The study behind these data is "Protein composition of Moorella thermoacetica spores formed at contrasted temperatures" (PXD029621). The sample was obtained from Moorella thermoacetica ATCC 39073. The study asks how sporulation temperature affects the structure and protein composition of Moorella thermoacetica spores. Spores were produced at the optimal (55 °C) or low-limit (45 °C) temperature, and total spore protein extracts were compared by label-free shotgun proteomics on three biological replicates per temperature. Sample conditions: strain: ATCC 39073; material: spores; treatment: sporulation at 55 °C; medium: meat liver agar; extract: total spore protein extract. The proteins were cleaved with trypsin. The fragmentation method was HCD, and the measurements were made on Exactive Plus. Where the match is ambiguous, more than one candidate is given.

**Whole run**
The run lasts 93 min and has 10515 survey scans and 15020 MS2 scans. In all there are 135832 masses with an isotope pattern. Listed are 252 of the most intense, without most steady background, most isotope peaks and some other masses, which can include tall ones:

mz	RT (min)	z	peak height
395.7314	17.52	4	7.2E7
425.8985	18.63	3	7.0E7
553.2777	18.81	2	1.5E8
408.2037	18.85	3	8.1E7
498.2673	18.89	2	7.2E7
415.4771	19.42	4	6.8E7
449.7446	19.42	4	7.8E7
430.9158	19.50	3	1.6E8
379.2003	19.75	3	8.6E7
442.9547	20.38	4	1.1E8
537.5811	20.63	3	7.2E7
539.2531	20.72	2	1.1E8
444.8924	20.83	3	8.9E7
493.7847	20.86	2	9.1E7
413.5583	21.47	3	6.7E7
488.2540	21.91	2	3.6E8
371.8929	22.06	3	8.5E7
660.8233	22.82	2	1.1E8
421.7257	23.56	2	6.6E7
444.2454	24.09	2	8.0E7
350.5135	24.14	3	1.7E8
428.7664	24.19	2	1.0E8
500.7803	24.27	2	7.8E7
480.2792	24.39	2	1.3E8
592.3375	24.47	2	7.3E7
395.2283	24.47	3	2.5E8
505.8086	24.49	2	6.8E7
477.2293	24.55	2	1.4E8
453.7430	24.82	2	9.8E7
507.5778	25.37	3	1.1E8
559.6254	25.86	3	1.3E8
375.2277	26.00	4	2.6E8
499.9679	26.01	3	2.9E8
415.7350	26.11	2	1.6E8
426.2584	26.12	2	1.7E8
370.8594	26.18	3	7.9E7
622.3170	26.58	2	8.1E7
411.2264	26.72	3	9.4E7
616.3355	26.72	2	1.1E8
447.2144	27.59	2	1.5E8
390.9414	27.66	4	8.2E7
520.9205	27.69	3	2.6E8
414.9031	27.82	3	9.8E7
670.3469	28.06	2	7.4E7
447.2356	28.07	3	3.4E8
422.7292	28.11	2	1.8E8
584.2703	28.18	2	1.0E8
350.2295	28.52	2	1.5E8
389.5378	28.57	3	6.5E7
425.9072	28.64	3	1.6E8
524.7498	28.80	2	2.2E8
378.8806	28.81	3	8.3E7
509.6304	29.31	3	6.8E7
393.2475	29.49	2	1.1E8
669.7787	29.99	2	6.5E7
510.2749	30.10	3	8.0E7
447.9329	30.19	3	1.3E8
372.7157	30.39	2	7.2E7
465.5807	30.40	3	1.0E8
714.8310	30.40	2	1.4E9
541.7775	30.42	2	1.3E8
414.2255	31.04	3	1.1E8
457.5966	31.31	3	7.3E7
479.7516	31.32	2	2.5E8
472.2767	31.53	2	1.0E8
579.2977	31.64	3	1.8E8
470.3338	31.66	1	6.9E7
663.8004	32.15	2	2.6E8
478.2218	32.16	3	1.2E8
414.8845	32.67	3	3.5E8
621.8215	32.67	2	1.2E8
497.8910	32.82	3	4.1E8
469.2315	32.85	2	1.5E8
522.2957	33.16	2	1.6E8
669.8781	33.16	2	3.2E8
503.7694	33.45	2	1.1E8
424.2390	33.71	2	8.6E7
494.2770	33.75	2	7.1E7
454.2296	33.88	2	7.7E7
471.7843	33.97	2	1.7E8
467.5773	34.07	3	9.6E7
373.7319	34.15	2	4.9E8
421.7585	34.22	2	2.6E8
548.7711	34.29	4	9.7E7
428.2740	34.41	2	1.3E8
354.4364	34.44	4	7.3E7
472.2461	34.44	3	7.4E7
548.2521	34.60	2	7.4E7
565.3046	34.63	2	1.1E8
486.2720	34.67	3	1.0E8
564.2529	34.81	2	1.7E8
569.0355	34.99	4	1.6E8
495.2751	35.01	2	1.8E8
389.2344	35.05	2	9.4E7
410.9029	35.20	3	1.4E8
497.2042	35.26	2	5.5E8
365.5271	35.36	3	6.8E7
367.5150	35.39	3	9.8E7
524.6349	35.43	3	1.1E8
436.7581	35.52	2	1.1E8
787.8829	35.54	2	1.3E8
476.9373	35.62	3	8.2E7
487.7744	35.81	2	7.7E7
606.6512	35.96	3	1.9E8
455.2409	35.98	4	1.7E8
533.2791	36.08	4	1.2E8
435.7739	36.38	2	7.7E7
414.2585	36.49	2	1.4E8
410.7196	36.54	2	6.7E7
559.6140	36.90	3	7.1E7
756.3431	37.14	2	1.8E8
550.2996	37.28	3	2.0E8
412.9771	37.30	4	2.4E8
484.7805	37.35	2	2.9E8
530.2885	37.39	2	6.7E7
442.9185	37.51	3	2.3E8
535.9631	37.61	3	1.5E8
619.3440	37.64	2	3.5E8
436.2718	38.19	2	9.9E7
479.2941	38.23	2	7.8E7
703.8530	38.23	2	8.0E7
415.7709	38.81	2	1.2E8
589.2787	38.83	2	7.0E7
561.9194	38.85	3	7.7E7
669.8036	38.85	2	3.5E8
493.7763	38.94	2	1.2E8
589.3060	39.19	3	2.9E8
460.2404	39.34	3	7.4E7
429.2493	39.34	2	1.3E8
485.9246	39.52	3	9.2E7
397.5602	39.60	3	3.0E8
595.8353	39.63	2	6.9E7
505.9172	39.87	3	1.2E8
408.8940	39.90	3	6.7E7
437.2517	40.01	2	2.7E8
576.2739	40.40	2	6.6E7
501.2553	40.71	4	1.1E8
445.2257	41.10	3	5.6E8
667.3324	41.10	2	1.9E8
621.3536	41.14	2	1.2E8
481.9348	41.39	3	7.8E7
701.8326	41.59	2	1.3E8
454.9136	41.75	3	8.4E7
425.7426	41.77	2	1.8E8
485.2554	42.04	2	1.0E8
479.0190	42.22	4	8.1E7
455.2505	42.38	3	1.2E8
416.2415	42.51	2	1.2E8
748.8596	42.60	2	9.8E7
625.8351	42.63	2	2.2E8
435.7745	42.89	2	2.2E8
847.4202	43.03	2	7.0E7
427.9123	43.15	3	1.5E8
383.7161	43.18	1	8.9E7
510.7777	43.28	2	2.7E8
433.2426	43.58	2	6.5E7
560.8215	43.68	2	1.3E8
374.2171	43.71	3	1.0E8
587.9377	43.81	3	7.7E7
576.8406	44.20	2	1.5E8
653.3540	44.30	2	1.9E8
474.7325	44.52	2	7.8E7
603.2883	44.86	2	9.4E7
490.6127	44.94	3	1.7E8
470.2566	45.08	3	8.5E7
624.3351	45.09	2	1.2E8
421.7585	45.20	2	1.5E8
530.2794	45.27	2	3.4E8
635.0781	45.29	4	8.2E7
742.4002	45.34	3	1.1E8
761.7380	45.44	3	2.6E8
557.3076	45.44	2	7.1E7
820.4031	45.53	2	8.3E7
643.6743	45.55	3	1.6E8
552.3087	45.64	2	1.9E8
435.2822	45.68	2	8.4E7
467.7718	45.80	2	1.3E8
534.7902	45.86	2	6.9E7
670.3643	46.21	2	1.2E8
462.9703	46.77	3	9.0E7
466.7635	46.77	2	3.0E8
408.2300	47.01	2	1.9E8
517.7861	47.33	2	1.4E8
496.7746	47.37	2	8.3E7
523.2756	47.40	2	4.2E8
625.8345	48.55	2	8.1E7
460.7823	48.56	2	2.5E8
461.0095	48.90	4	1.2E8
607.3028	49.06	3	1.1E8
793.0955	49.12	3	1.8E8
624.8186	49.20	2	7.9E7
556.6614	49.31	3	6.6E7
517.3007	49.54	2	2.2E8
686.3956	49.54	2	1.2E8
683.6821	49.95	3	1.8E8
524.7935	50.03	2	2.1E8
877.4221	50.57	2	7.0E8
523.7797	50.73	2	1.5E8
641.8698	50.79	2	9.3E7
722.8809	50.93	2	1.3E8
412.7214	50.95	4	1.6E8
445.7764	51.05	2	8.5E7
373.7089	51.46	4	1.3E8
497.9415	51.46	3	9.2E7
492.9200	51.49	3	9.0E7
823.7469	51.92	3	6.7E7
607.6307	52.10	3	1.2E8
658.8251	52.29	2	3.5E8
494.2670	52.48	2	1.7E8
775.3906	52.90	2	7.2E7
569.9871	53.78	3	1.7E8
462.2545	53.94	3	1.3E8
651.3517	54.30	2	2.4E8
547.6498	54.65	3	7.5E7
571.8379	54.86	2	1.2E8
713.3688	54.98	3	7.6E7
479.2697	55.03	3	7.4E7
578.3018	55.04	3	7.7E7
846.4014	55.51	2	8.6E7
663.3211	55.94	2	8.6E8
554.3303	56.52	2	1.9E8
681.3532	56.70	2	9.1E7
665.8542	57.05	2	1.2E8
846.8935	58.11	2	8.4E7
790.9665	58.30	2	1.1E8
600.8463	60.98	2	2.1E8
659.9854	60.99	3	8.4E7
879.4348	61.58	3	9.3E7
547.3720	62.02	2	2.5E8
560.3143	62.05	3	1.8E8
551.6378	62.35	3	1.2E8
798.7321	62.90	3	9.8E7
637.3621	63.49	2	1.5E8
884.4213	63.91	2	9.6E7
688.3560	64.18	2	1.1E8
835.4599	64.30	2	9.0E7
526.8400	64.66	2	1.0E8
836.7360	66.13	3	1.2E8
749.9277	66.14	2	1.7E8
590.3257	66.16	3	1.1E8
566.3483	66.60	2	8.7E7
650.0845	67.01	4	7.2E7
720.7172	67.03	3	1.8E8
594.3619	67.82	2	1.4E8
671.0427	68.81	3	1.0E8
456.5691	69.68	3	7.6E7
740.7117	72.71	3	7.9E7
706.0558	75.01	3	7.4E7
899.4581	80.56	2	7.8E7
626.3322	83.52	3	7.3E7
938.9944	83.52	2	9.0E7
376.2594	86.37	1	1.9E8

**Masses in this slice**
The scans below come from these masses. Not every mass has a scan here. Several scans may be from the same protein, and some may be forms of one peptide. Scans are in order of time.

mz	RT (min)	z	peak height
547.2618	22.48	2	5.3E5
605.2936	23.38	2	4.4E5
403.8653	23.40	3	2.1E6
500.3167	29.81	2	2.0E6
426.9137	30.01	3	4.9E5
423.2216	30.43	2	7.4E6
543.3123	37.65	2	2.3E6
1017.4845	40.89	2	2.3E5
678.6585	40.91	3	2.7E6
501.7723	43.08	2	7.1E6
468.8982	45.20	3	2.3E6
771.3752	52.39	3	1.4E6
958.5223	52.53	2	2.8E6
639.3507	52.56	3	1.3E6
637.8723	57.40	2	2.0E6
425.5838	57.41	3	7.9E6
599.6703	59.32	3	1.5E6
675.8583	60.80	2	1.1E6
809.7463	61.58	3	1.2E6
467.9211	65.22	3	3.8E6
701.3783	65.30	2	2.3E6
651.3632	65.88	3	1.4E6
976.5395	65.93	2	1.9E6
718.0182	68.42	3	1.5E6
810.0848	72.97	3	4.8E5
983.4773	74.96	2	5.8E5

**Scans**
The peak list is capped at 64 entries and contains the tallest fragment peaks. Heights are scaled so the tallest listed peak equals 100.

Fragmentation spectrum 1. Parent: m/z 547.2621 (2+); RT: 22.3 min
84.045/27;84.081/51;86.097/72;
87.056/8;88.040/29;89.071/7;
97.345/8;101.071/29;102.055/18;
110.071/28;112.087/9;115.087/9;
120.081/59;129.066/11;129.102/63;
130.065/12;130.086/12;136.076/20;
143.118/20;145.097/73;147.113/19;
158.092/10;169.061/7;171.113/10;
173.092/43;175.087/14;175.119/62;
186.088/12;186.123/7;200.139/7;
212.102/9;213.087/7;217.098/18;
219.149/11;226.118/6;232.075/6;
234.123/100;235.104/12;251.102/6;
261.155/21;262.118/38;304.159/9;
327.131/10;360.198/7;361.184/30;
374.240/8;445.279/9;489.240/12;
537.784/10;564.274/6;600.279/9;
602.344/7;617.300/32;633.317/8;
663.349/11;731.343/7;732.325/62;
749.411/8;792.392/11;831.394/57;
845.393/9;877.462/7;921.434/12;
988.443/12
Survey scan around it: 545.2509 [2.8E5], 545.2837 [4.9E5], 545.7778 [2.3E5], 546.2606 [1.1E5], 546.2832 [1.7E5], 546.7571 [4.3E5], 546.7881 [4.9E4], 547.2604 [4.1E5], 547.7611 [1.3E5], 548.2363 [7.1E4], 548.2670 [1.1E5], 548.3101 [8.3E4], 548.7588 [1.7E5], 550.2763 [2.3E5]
Shortlist:
* TAEESMAINK (very strong, 99%)
Source protein: RNA-metabolising metallo-beta-lactamase (Moth_1187, Q2RJ88)
Peak labels:
84.045: imm E-H2O
84.081: imm K-NH3
86.097: imm L/I
87.056: imm N
102.055: imm E
129.102: y1-H2O
130.086: y1-NH3
145.097: a2
147.113: y1
173.092: b2
261.155: y2
374.240: y3
445.279: y4
663.349: y6
792.392: y7
921.434: y8

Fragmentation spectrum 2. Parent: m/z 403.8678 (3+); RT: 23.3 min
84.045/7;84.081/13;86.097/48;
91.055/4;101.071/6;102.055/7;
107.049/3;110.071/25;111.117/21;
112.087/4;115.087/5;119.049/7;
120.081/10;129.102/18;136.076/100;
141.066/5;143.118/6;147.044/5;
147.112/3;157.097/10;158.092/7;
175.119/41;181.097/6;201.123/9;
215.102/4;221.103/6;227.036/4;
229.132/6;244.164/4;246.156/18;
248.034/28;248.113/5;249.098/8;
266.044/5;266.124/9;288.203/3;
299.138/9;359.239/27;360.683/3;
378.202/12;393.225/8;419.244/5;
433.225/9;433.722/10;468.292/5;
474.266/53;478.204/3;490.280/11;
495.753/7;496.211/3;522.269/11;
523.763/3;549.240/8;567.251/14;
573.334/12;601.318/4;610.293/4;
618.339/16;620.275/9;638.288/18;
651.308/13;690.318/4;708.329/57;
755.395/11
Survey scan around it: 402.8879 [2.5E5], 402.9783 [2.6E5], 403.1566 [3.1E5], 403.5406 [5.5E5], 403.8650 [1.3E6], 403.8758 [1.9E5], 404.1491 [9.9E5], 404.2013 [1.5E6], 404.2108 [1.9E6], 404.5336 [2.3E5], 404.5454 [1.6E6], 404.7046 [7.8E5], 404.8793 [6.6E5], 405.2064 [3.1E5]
Shortlist:
* YYQHQAMLR (very strong, 99%)
Source protein: Pyruvate ferredoxin oxidoreductase, alpha subunit (Moth_1922, Q2RH67)
Peak labels:
84.045: imm Q-NH3
86.097: imm L/I
101.071: imm Q
110.071: imm H
112.087: imm R-NH3
136.076: imm Y
158.092: y1-NH3
175.119: y1
288.203: y2
299.138: a2
378.202: y6^2
419.244: y3
433.722: y7-NH3^2
490.280: y4
523.763: y8^2
601.318: y5-NH3
618.339: y5
755.395: y6
Further peaks fit a co-eluting peptide: AGHTEAAVDLAR [z=3] - y2 246.156, b3 266.124, y3 359.239, y4 474.266, b5 496.211, b6 567.251, y5 573.334, b7 638.288

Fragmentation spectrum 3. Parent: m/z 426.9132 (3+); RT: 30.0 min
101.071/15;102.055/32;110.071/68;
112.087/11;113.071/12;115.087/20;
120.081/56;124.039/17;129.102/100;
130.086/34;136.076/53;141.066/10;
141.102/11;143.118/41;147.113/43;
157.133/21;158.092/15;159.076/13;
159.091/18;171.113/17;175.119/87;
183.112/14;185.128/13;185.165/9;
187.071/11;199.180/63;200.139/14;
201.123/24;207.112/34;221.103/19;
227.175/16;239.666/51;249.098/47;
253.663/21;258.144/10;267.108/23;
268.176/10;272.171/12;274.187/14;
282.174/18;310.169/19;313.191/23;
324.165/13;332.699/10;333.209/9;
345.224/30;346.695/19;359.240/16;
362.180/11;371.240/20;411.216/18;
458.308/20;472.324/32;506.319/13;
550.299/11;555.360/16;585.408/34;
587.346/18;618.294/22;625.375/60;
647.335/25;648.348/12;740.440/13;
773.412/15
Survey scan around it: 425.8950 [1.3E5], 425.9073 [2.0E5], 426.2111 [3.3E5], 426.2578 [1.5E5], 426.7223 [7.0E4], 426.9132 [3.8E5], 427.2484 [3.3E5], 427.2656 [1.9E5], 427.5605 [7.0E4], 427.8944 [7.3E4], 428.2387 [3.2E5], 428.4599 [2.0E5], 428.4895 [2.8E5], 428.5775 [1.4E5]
Shortlist:
* VRIHGEEIAVR (very strong, 99%)
Source protein: RNA-metabolising metallo-beta-lactamase (Moth_1187, Q2RJ88)
Peak labels:
102.055: imm E
110.071: imm H
112.087: imm R-NH3
120.081: b2-NH3^2
158.092: y1-NH3
175.119: y1
253.663: b4^2
274.187: y2
282.174: b5^2
345.224: y3
346.695: b6^2
411.216: b7^2
458.308: y4
506.319: b4
587.346: y5
773.412: y7

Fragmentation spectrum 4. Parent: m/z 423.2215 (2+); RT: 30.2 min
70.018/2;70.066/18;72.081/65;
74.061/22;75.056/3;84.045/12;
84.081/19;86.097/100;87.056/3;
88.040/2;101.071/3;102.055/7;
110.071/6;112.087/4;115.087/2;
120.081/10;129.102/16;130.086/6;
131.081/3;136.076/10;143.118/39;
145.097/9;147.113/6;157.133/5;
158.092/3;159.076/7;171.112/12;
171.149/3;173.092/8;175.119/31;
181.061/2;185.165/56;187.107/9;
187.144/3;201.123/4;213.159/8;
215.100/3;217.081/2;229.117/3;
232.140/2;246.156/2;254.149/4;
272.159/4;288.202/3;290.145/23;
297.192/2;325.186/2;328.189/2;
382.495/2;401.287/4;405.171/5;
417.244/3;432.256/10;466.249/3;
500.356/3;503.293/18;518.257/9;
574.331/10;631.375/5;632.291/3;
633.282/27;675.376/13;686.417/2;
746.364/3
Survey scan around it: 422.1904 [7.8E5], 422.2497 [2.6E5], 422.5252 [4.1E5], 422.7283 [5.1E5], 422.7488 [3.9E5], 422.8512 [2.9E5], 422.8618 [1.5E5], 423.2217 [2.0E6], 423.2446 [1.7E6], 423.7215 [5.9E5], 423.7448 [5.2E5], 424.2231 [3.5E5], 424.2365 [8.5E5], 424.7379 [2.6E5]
Shortlist:
* EVVDDLR (weak, 40%)
Source protein: Pyruvate ferredoxin oxidoreductase, alpha subunit (Moth_1922, Q2RH67), if the peptide is right
Peak labels:
72.081: imm V
84.045: imm E-H2O
86.097: imm L/I
88.040: imm D
102.055: a1
112.087: imm R-NH3
158.092: y1-NH3
175.119: y1
201.123: a2
229.117: b2
288.202: y2
328.189: b3
518.257: y4
Further peaks fit a co-eluting peptide: GITAASLGR [z=2] - b2 171.112, y2 232.140, b3 272.159, y4 432.256, y5 503.293, y6 574.331, y7 675.376

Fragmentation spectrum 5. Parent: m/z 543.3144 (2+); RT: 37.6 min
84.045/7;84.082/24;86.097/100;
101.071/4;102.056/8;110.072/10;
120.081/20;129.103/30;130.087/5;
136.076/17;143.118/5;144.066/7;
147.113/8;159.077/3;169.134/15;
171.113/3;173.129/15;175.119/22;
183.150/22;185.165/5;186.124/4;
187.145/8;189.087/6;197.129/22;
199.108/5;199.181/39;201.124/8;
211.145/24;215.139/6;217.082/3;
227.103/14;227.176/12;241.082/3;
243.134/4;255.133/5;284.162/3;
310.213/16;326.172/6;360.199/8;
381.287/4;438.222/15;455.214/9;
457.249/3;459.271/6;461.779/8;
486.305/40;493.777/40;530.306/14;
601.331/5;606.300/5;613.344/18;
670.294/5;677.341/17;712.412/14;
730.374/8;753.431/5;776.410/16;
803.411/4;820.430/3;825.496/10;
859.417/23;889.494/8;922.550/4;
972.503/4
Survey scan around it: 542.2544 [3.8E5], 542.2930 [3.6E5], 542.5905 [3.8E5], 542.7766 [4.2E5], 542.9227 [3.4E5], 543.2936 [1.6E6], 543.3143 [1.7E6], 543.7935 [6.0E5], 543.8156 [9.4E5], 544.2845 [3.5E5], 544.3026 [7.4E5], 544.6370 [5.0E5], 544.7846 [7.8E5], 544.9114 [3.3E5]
Shortlist:
* VPLVM(ox)AVANR (strong, 90%)
Source protein: Pyruvate ferredoxin oxidoreductase, alpha subunit (Moth_1922, Q2RH67)
Peak labels:
86.097: imm L/I
169.134: a2
175.119: y1
197.129: b2
310.213: b3
360.199: y3
457.249: int PLVM(ox)
459.271: y4
461.779: y9-CH4SO^2
493.777: y9^2
530.306: y5
613.344: y6-CH4SO
677.341: y6
712.412: y7-CH4SO
776.410: y7
825.496: y8-CH4SO
889.494: y8
922.550: y9-CH4SO
Further peaks fit a co-eluting peptide: LLEEDPTLR [z=2] - b2 227.176, y4 486.305, y5 601.331, y6 730.374, y7 859.417, y8 972.503

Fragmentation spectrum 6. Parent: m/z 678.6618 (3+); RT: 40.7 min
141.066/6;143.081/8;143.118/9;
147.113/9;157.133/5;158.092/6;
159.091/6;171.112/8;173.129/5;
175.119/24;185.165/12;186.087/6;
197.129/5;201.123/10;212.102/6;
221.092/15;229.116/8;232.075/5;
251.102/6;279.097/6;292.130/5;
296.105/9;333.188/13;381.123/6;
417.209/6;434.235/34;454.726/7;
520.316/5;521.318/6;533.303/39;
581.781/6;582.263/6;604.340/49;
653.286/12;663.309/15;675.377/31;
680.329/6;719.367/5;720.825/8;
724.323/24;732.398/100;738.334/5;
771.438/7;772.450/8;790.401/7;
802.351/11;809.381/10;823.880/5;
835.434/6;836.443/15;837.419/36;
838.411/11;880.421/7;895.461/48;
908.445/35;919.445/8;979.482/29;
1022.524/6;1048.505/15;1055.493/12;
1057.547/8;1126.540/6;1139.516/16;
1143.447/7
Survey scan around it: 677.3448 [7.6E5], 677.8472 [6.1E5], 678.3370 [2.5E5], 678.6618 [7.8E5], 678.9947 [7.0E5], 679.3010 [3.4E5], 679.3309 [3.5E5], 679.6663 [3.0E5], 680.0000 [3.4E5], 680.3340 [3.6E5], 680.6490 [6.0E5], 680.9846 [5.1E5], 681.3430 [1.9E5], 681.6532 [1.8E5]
Shortlist:
* VESEHAALAAC(cam)YGAAVTGTR (very strong, 99%)
Source protein: Pyruvate ferredoxin oxidoreductase, alpha subunit (Moth_1922, Q2RH67)
Peak labels:
143.081: int AA
143.118: int AV-CO
158.092: y1-NH3
171.112: int AV
175.119: y1
201.123: a2
221.092: int YG
229.116: b2
232.075: int AC(cam)
292.130: int YGA
333.188: y3
381.123: int C(cam)YG
417.209: y4-NH3
434.235: y4
454.726: b9^2
533.303: y5
604.340: y6
653.286: b6
675.377: y7
724.323: b7
732.398: y8
895.461: y9
908.445: b9
979.482: b10
1055.493: y10
1126.540: y11
1139.516: b11

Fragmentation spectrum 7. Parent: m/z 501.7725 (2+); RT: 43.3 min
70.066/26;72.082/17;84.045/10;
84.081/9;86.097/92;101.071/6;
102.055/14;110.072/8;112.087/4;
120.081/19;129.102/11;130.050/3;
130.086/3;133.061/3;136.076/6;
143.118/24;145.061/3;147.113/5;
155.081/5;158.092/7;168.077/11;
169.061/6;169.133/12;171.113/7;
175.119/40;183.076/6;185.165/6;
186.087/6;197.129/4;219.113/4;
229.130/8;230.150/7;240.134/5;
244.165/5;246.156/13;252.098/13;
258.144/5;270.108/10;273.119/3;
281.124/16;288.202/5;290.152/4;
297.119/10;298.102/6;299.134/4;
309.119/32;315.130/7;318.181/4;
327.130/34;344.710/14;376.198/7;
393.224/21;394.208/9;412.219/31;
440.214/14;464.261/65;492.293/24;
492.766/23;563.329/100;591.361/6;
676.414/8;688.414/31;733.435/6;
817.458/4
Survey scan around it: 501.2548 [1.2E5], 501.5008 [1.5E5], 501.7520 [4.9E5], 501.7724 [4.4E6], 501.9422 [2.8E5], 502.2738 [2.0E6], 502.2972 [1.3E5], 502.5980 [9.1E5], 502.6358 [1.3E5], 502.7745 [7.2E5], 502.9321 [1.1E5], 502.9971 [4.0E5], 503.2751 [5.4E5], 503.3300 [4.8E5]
Shortlist:
* QGEPVGFLR (very strong, 99%)
Source protein: Pyruvate ferredoxin oxidoreductase, alpha subunit (Moth_1922, Q2RH67)
Peak labels:
70.066: imm P
72.082: imm V
84.045: imm E-H2O
86.097: imm L/I
101.071: a1
102.055: imm E
112.087: imm R-NH3
120.081: imm F
158.092: a2
168.077: b2-H2O
169.061: b2-NH3
175.119: y1
186.087: b2
288.202: y2
297.119: b3-H2O
298.102: b3-NH3
315.130: b3
318.181: int GFL
344.710: y6^2
492.293: y4
492.766: precursor-H2O^2
591.361: y5
688.414: y6
817.458: y7

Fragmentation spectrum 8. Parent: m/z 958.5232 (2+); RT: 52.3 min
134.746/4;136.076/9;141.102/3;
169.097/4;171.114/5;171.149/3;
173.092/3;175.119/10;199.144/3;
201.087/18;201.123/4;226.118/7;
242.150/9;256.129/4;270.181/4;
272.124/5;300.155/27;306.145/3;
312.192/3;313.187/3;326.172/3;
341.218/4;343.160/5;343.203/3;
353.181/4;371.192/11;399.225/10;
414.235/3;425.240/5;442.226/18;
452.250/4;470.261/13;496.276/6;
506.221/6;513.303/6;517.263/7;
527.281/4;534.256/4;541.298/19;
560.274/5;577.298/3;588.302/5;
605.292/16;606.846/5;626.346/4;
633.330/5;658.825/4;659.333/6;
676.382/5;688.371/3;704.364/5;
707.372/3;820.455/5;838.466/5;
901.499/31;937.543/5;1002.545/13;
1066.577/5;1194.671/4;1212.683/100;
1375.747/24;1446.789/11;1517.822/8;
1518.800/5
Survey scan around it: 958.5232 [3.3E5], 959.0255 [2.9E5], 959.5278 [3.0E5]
Shortlist:
* AEVVAAYPITPQSTIVEK (very strong, 99%)
Source protein: Pyruvate ferredoxin oxidoreductase, alpha subunit (Moth_1922, Q2RH67)
Peak labels:
136.076: imm Y
171.114: int VA
171.149: int VV-CO
173.092: a2
199.144: int VV
201.087: b2
226.118: int PQ
242.150: int VAA
270.181: int VVA
300.155: b3
306.145: int AAY
312.192: int PIT
341.218: int VVAA
399.225: b4
452.250: b5-H2O
470.261: b5
513.303: a6
527.281: int PQSTI
541.298: b6
606.846: y11^2
626.346: int PQSTIV
676.382: y6
688.371: y12^2
704.364: b7
901.499: y8
1002.545: y9
1194.671: y11-H2O
1212.683: y11
1375.747: y12
1446.789: y13
1517.822: y14

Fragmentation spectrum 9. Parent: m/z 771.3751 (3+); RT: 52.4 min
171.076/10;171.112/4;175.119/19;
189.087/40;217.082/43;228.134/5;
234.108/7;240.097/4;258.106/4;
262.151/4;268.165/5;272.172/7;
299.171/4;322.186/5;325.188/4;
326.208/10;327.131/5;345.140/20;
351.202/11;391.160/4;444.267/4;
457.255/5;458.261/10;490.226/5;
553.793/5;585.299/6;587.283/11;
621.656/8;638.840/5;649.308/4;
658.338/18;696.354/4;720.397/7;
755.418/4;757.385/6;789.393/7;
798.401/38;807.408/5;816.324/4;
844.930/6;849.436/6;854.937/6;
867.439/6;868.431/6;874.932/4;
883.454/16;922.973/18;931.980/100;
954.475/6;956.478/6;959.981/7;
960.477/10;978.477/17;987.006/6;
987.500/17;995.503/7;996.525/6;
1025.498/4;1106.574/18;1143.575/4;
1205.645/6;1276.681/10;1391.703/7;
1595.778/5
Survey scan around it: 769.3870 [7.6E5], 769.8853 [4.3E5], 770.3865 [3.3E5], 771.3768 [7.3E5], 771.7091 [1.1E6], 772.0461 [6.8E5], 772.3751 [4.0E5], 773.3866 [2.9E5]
Shortlist: unassigned

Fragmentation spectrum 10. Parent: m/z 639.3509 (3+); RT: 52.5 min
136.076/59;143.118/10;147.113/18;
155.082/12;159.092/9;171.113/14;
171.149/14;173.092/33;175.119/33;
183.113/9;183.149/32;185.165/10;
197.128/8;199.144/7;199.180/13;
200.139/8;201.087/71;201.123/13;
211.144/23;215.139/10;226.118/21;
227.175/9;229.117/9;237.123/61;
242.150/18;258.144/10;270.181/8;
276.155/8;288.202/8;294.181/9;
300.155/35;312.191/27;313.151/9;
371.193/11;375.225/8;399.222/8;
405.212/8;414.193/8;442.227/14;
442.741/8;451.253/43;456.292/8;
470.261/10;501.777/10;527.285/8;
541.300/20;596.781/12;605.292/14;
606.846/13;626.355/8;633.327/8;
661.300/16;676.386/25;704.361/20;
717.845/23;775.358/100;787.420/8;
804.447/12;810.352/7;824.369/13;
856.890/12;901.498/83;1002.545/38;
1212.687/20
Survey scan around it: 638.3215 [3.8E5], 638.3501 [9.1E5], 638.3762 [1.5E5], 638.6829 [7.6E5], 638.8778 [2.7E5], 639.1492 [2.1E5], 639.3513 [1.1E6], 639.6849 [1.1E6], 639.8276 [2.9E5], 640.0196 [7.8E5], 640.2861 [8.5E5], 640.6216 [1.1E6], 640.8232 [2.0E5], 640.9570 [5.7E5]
Same neutral mass as scan 8, in a different charge state and at about the same time. Shared peaks include scan 8's b5, b6, b7, y6, y8, y9, y11 and y11^2.
Shortlist:
* AEVVAAYPITPQSTIVEK (very strong, 99%)
Source protein: Pyruvate ferredoxin oxidoreductase, alpha subunit (Moth_1922, Q2RH67)
Peak labels:
136.076: imm Y
143.118: int VA-CO
147.113: y1
171.113: int VA
171.149: int VV-CO
173.092: a2
183.149: int PI-CO
197.128: int IT-H2O
199.144: int VV
201.087: b2
201.123: int EV-CO
211.144: int PI
215.139: int IT
226.118: int PQ
229.117: int EV
242.150: int VAA
258.144: y2-H2O
270.181: int VVA
276.155: y2
294.181: int PIT-H2O
300.155: b3
312.191: int PIT
313.151: int PQS
375.225: y3
399.222: b4
405.212: int VAAY
442.741: y8-NH3^2
451.253: y8^2
470.261: b5
501.777: y9^2
527.285: int PQSTI
541.300: b6
606.846: y11^2
626.355: int PQSTIV
676.386: y6
704.361: b7
787.420: y7-NH3
804.447: y7
901.498: y8
1002.545: y9
1212.687: y11

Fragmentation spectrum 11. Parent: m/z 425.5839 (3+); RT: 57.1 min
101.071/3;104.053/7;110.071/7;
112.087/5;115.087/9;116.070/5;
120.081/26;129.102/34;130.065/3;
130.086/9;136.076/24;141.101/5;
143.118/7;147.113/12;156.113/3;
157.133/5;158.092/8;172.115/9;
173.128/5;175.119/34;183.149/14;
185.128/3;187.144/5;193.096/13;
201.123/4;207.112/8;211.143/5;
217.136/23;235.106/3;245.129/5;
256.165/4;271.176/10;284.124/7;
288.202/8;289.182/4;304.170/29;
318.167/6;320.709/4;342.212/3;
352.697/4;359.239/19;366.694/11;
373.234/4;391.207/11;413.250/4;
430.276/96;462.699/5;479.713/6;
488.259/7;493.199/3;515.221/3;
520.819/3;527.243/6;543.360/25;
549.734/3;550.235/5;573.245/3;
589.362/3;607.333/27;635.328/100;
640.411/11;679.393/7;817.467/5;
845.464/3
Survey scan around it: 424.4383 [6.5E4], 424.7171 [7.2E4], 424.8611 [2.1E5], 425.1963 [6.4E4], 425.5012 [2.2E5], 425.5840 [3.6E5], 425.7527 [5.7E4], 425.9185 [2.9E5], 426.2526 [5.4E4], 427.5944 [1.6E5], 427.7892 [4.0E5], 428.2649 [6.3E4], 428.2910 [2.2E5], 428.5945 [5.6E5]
Shortlist:
* SFRPFPIAALR (very strong, 99%)
Source protein: Pyruvate ferredoxin oxidoreductase, alpha subunit (Moth_1922, Q2RH67)
Peak labels:
112.087: imm R-NH3
120.081: imm F
157.133: int IA-CO
158.092: y1-NH3
175.119: y1
183.149: int PI-CO
185.128: int IA
207.112: a2
211.143: int PI
235.106: b2
245.129: int PF
256.165: int IAA
271.176: y2-NH3
288.202: y2
318.167: b5^2
320.709: y6^2
342.212: y3-NH3
359.239: y3
366.694: b6^2
391.207: b3
413.250: y4-NH3
430.276: y4
488.259: b4
520.819: y9^2
543.360: y5
607.333: a5
635.328: b5
640.411: y6
817.467: a7
845.464: b7

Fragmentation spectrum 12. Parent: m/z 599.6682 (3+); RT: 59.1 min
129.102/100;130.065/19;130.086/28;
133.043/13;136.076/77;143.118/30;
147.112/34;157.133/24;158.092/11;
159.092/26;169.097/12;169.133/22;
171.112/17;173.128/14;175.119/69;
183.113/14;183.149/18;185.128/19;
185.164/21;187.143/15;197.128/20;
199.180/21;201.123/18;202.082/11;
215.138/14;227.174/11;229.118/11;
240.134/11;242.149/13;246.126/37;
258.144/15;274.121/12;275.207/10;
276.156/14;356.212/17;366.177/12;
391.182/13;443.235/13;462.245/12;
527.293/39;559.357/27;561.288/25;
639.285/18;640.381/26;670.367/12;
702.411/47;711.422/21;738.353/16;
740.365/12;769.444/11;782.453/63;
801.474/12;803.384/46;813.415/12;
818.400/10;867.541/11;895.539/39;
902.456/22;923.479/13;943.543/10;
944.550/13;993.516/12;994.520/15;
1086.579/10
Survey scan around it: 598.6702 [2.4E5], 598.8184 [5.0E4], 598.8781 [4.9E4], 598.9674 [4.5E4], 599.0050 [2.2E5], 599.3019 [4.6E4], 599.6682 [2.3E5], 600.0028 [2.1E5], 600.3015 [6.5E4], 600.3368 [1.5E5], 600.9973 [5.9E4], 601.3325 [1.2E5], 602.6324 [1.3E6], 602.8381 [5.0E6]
Shortlist:
* RLEQIAALVNQGLDEK (very strong, 99%)
Source protein: RNA-metabolising metallo-beta-lactamase (Moth_1187, Q2RJ88)
Peak labels:
129.102: y1-H2O
130.086: y1-NH3
147.112: y1
258.144: y2-H2O
276.156: y2
356.212: b6^2
391.182: y3
527.293: b4
561.288: y5
640.381: b5
711.422: b6
782.453: b7
803.384: y7
867.541: a8
895.539: b8
902.456: y8
1086.579: y10

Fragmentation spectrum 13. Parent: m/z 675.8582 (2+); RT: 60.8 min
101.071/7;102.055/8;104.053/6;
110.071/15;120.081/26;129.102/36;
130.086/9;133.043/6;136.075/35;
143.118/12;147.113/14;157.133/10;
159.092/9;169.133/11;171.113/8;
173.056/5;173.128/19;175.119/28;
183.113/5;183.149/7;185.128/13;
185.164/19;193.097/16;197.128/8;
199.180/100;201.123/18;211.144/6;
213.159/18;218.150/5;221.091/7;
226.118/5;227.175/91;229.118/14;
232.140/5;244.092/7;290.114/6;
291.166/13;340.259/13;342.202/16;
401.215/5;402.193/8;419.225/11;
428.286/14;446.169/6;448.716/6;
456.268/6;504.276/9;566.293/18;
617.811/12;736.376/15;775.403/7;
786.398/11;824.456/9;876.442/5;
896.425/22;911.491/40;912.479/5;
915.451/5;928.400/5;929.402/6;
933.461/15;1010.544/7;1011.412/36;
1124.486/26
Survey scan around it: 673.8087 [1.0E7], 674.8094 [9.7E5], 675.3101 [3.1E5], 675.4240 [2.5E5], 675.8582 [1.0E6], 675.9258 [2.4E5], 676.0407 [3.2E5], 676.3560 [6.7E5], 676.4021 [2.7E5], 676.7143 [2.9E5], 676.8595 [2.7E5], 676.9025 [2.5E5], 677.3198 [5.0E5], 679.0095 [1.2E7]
Shortlist:
* LLIDC(cam)GLFQGSK (very strong, 99%)
Source protein: RNA-metabolising metallo-beta-lactamase (Moth_1187, Q2RJ88)
Peak labels:
101.071: imm Q
120.081: imm F
129.102: y1-H2O
130.086: y1-NH3
133.043: imm C(cam)
147.113: y1
199.180: a2
227.175: b2
291.166: y3
340.259: b3
342.202: int LID
401.215: y4-H2O
402.193: y4-NH3
419.225: y4
446.169: int IDC(cam)G
448.716: y8^2
566.293: y5
896.425: y8

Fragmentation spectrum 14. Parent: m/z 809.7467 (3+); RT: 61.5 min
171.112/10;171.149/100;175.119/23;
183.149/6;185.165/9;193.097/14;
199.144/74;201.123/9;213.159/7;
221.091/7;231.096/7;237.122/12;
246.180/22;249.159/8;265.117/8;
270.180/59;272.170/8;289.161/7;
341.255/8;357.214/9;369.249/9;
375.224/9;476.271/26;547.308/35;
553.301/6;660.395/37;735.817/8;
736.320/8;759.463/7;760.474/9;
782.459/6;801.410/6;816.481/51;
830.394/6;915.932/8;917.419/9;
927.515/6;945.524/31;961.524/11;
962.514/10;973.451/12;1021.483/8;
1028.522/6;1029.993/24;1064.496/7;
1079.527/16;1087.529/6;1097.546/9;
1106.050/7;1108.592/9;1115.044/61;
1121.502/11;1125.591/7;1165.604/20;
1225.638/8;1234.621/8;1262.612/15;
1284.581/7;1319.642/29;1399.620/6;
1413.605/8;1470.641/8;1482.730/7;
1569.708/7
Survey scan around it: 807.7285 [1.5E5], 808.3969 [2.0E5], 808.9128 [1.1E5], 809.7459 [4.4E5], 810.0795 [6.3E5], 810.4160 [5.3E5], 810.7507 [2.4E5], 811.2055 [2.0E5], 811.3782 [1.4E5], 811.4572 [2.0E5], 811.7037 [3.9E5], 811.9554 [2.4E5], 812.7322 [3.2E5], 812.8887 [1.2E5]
Shortlist:
* VVAVLDRDC(cam)SFGYEGVLATEVK (very strong, 99%)
Source protein: Pyruvate ferredoxin oxidoreductase, alpha subunit (Moth_1922, Q2RH67)
Peak labels:
171.112: int VA
171.149: a2
185.165: int VL-CO
193.097: int GY-CO
199.144: b2
213.159: int VL
221.091: int GY
231.096: int TE
246.180: y2
270.180: b3
341.255: a4
357.214: y3-H2O
369.249: b4
375.224: y3
476.271: y4
547.308: y5
660.395: y6
759.463: y7
816.481: y8
915.932: y16^2
927.515: y9-H2O
945.524: y9
973.451: y17^2
1021.483: y18-NH3^2
1028.522: b9
1029.993: y18^2
1079.527: y19^2
1097.546: b10-H2O
1106.050: y20-H2O^2
1108.592: y10
1115.044: y20^2
1165.604: y11
1234.621: a11
1262.612: b11
1319.642: b12

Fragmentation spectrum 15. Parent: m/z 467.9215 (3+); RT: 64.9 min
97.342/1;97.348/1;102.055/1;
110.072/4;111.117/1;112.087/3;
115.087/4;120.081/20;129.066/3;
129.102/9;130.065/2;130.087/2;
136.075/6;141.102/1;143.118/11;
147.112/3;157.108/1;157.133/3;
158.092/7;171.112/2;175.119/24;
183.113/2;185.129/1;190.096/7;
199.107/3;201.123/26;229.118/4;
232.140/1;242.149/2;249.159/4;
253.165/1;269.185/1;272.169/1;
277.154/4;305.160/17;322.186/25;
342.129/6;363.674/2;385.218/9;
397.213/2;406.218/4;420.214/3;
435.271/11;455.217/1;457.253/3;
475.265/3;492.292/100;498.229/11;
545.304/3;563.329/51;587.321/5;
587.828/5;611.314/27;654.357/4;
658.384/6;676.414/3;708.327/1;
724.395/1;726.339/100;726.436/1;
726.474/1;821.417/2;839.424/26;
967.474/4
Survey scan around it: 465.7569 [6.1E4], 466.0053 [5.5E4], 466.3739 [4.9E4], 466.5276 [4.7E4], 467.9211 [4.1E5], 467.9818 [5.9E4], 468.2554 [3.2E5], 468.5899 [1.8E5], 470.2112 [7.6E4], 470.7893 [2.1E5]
Shortlist:
* DIRPEDLAGIFR (very strong, 99%)
Source protein: Pyruvate ferredoxin oxidoreductase, alpha subunit (Moth_1922, Q2RH67)
Peak labels:
102.055: imm E
112.087: imm R-NH3
120.081: imm F
129.066: int AG
143.118: int GI-CO
157.108: y1-H2O
157.133: int LA-CO
158.092: y1-NH3
171.112: int GI
175.119: y1
185.129: int LA
201.123: a2
229.118: b2
242.149: int LAG
305.160: y2-NH3
322.186: y2
342.129: int PED
363.674: b6^2
385.218: b3
420.214: b7^2
435.271: y3
475.265: y4-NH3
492.292: y4
498.229: int RPED
563.329: y5
587.321: y10^2
587.828: y10^2 M+1
611.314: b5
676.414: y6
708.327: b6-H2O
726.339: b6
821.417: b7-H2O
839.424: b7
967.474: b9

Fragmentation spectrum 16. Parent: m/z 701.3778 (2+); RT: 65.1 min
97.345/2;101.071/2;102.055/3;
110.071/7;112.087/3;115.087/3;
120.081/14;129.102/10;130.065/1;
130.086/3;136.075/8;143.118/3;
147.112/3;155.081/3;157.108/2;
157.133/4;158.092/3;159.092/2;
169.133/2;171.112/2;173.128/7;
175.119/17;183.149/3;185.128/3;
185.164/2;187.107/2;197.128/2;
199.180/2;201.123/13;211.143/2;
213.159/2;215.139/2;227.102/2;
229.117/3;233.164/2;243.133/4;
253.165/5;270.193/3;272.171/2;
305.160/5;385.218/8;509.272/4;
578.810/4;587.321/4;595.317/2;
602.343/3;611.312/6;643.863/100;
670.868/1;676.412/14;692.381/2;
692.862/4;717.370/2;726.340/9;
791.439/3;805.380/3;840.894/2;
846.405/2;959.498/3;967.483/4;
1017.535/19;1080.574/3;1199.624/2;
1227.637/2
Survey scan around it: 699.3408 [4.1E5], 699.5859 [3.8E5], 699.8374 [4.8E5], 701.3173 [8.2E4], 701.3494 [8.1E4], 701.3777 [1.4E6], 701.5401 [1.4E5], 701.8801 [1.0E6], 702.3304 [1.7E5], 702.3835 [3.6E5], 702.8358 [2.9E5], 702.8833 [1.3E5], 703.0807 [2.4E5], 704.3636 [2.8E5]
The same neutral mass as scan 15, at another charge and at about the same time. Shared peaks include that scan's b2, b3, b5, b6, b9, y1, y6 and y10^2.
Shortlist:
* DIRPEDLAGIFR (very strong, 99%)
Source protein: Pyruvate ferredoxin oxidoreductase, alpha subunit (Moth_1922, Q2RH67)
Peak labels:
102.055: imm E
112.087: imm R-NH3
120.081: imm F
143.118: int GI-CO
157.108: y1-H2O
157.133: int LA-CO
158.092: y1-NH3
171.112: int GI
175.119: y1
185.128: int LA
201.123: a2
227.102: int PE
229.117: b2
270.193: int IR
305.160: y2-NH3
385.218: b3
509.272: y9^2
578.810: y10-NH3^2
587.321: y10^2
611.312: b5
643.863: y11^2
676.412: y6
692.862: precursor-NH3^2
726.340: b6
791.439: y7
967.483: b9
1017.535: y9
1080.574: b10
1227.637: b11

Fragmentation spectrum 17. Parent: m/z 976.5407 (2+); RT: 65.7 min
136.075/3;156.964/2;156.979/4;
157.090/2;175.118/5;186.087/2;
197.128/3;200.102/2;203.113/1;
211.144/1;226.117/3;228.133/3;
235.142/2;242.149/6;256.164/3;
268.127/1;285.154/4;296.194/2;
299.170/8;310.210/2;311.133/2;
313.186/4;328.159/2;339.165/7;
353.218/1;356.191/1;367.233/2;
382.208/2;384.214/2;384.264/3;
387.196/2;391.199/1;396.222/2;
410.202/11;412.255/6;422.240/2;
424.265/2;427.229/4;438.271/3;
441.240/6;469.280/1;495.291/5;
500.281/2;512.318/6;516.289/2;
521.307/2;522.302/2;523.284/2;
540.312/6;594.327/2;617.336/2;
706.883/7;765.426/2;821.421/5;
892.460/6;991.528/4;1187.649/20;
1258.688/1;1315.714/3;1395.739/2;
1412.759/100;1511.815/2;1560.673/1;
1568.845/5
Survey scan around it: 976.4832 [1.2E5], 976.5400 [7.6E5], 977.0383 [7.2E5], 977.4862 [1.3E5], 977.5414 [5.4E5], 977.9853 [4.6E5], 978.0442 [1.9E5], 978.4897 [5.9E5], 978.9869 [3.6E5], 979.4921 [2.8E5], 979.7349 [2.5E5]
Shortlist:
* AALQGVPGAPVVAGFTGGLGGR (very strong, 99%)
Source protein: Pyruvate ferredoxin oxidoreductase, alpha subunit (Moth_1922, Q2RH67)
Peak labels:
175.118: y1
186.087: int QG
197.128: int VP
226.117: int PGA
228.133: int VAG
242.149: int LQ
256.164: b3
285.154: int QGV
296.194: int PVV
299.170: int LQG
313.186: int ALQ
367.233: int APVV
382.208: int QGVP
422.240: int PGAPV
441.240: b5
512.318: a6
516.289: y6
521.307: int PGAPVV
522.302: b6-H2O
523.284: b6-NH3
540.312: b6
594.327: y13^2
617.336: y7
706.883: y16^2
765.426: b9
821.421: y9
892.460: y10
991.528: y11
1187.649: y13
1258.688: y14
1315.714: y15
1395.739: y16-NH3
1412.759: y16
1511.815: y17
1568.845: y18

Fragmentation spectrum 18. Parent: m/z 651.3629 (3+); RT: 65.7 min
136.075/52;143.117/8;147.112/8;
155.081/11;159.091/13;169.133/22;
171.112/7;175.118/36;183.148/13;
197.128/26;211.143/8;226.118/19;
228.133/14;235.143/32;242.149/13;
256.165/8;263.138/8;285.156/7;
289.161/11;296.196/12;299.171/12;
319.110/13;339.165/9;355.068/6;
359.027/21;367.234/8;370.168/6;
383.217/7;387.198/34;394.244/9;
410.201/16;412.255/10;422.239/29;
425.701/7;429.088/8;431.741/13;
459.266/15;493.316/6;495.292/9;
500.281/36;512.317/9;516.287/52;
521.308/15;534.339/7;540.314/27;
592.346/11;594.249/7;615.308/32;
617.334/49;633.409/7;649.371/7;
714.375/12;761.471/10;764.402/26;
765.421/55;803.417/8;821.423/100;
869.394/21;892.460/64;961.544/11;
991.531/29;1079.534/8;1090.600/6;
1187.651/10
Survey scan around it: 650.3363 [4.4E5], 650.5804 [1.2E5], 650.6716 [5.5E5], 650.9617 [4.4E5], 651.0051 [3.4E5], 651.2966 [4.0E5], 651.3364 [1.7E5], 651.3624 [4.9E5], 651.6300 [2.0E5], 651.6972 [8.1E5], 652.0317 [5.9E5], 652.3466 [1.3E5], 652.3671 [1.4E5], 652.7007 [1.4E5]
Same neutral mass as scan 17, in a different charge state and at about the same time. Shared peaks include scan 17's b9, y1, y6, y7, y9, y10, y11 and y13.
Shortlist:
* AALQGVPGAPVVAGFTGGLGGR (very strong, 99%)
Source protein: Pyruvate ferredoxin oxidoreductase, alpha subunit (Moth_1922, Q2RH67)
Peak labels:
143.117: int VA-CO
155.081: int PG
169.133: int VP-CO
171.112: int VA
175.118: y1
197.128: int VP
226.118: int PGA
228.133: int VAG
242.149: int LQ
256.165: b3
285.156: int QGV
289.161: y3
296.196: int PVV
299.171: int LQG
367.234: int APVV
422.239: int PGAPV
459.266: y5
512.317: a6
516.287: y6
521.308: int PGAPVV
540.314: b6
617.334: y7
764.402: y8
765.421: b9
803.417: y9-H2O
821.423: y9
892.460: y10
961.544: b11
991.531: y11
1090.600: y12
1187.651: y13

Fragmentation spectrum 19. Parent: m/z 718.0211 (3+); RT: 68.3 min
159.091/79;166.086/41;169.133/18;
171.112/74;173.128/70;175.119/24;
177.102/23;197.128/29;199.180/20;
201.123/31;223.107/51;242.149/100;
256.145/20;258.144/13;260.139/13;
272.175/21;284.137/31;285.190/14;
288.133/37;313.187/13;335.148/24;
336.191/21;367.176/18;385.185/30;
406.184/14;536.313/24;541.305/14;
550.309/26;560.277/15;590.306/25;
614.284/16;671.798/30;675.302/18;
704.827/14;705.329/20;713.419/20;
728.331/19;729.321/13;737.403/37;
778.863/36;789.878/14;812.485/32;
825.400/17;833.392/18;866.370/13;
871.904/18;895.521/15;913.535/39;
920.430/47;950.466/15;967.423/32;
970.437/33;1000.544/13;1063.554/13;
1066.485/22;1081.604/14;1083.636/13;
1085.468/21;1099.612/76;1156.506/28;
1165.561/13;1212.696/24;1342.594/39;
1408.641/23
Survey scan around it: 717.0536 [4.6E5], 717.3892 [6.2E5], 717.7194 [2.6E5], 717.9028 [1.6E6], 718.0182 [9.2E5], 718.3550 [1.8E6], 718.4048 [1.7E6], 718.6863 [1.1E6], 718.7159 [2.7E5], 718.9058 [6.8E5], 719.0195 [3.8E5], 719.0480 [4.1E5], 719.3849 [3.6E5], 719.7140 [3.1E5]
Shortlist:
* GLAAPWTIWADHQDAIAC(cam)R (very strong, 99%)
Source protein: Pyruvate ferredoxin oxidoreductase, alpha subunit (Moth_1922, Q2RH67)
Peak labels:
159.091: imm W
171.112: b2
175.119: y1
242.149: b3
260.139: y4^2
285.190: a4
313.187: b4
335.148: y2
367.176: int PWT-H2O
385.185: int PWT
406.184: y3
590.306: y5
671.798: y11^2
705.329: y6
728.331: y12^2
778.863: y13^2
833.392: y7
871.904: y14^2
920.430: y15^2
970.437: y8
1085.468: y9
1156.506: y10
1342.594: y11
Further peaks fit a co-eluting peptide: KKLDEVVTWIGF [z=2] - y1 166.086, y2 223.107, y3 336.191, b6 713.419, b7 812.485, b8 913.535, b9 1099.612, b10 1212.696

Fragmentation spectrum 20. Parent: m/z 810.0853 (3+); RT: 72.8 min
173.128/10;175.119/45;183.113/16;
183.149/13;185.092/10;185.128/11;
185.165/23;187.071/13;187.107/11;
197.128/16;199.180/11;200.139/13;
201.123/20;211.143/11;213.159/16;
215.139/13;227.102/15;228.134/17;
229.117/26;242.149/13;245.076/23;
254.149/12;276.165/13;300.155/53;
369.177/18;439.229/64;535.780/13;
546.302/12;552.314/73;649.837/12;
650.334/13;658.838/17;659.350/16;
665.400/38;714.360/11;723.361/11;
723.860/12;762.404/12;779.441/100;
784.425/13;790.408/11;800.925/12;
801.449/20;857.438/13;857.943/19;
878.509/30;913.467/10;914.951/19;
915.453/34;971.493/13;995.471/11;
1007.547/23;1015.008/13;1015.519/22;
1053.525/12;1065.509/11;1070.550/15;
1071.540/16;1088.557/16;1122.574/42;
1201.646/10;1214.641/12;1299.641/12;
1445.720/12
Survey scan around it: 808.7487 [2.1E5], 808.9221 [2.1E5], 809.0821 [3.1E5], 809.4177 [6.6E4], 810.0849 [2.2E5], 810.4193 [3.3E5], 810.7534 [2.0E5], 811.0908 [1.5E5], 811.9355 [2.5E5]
Shortlist:
* ADIVSIDGFSAHADQAGLLNWVK isolated at M+1 (strong, 90%)
Source protein: RNA-metabolising metallo-beta-lactamase (Moth_1187, Q2RJ88)
Peak labels:
187.071: b2
300.155: b3
546.302: y4
714.360: b7
857.438: y16^2
857.943: y16^2 M+1
914.951: y17^2
915.453: y17^2 M+1
971.493: y18^2
1015.008: y19^2
1214.641: y11

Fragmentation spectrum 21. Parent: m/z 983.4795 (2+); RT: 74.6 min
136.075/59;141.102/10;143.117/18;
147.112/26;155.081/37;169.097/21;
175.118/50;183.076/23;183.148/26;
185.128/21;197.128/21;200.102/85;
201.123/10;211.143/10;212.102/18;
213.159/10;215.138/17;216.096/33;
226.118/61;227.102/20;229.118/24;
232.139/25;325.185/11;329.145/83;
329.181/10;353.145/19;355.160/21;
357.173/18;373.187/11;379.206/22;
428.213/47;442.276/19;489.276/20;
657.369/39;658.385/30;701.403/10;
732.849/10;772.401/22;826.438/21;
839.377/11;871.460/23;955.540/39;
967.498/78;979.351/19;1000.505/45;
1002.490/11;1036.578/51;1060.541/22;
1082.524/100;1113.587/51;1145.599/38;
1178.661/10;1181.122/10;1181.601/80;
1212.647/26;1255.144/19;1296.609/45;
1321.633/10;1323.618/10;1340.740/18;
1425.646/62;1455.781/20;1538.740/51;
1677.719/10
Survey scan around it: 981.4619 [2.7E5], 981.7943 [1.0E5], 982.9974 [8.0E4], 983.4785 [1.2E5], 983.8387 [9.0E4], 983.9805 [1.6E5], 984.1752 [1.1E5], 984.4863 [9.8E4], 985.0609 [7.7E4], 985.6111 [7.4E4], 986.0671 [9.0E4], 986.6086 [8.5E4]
Shortlist:
* AQEVIEDVDGEFAALFGR (very strong, 99%)
Source protein: Pyruvate ferredoxin oxidoreductase, alpha subunit (Moth_1922, Q2RH67)
Peak labels:
175.118: y1
183.076: b2-NH3
200.102: b2
232.139: y2
329.145: b3
357.173: int QEV
379.206: y3
428.213: b4
967.498: y9
1082.524: y10
1181.601: y11
1296.609: y12
1425.646: y13
1538.740: y14

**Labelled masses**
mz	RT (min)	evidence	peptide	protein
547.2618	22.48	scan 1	TAEESMAINK	RNA-metabolising metallo-beta-lactamase (Q2RJ88)
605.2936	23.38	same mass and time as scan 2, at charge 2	YYQHQAMLR	Pyruvate ferredoxin oxidoreductase, alpha subunit (Q2RH67)
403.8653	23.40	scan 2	YYQHQAMLR	Pyruvate ferredoxin oxidoreductase, alpha subunit (Q2RH67)
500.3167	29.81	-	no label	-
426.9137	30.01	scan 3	VRIHGEEIAVR	RNA-metabolising metallo-beta-lactamase (Q2RJ88)
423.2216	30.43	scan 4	EVVDDLR (only a guess)	Pyruvate ferredoxin oxidoreductase, alpha subunit (Q2RH67), if the peptide is right
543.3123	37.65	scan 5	VPLVM(ox)AVANR	Pyruvate ferredoxin oxidoreductase, alpha subunit (Q2RH67)
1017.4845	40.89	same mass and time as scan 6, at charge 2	VESEHAALAAC(cam)YGAAVTGTR	Pyruvate ferredoxin oxidoreductase, alpha subunit (Q2RH67)
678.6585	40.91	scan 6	VESEHAALAAC(cam)YGAAVTGTR	Pyruvate ferredoxin oxidoreductase, alpha subunit (Q2RH67)
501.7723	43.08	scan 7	QGEPVGFLR	Pyruvate ferredoxin oxidoreductase, alpha subunit (Q2RH67)
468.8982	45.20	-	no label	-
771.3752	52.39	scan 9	no label	-
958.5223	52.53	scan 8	AEVVAAYPITPQSTIVEK	Pyruvate ferredoxin oxidoreductase, alpha subunit (Q2RH67)
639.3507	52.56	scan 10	AEVVAAYPITPQSTIVEK	Pyruvate ferredoxin oxidoreductase, alpha subunit (Q2RH67)
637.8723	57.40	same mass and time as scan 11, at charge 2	SFRPFPIAALR	Pyruvate ferredoxin oxidoreductase, alpha subunit (Q2RH67)
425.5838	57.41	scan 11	SFRPFPIAALR	Pyruvate ferredoxin oxidoreductase, alpha subunit (Q2RH67)
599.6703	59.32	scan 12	RLEQIAALVNQGLDEK	RNA-metabolising metallo-beta-lactamase (Q2RJ88)
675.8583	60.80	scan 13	LLIDC(cam)GLFQGSK	RNA-metabolising metallo-beta-lactamase (Q2RJ88)
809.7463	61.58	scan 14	VVAVLDRDC(cam)SFGYEGVLATEVK	Pyruvate ferredoxin oxidoreductase, alpha subunit (Q2RH67)
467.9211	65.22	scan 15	DIRPEDLAGIFR	Pyruvate ferredoxin oxidoreductase, alpha subunit (Q2RH67)
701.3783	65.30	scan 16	DIRPEDLAGIFR	Pyruvate ferredoxin oxidoreductase, alpha subunit (Q2RH67)
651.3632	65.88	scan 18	AALQGVPGAPVVAGFTGGLGGR	Pyruvate ferredoxin oxidoreductase, alpha subunit (Q2RH67)
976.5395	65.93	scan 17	AALQGVPGAPVVAGFTGGLGGR	Pyruvate ferredoxin oxidoreductase, alpha subunit (Q2RH67)
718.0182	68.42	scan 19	GLAAPWTIWADHQDAIAC(cam)R	Pyruvate ferredoxin oxidoreductase, alpha subunit (Q2RH67)
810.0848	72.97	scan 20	ADIVSIDGFSAHADQAGLLNWVK isolated at M+1	RNA-metabolising metallo-beta-lactamase (Q2RJ88)
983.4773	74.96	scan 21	AQEVIEDVDGEFAALFGR	Pyruvate ferredoxin oxidoreductase, alpha subunit (Q2RH67)

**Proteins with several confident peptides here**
- Scans 1, 3, 12, 13 and 20: 5 peptides of RNA-metabolising metallo-beta-lactamase (Moth_1187, Q2RJ88). These scans cover residues 27-38, 322-331, 387-420 and 519-534 of its 536 residues.
- Scans 2, 5, 6, 7, 8, 10, 11, 14, 15, 16, 17, 18, 19 and 21: 11 peptides of Pyruvate ferredoxin oxidoreductase, alpha subunit (Moth_1922, Q2RH67). These scans cover residues 20-37, 54-73, 98-126, 220-246, 284-292, 295-305 and 313-368 of its 391 residues. Scan 4 may belong here too.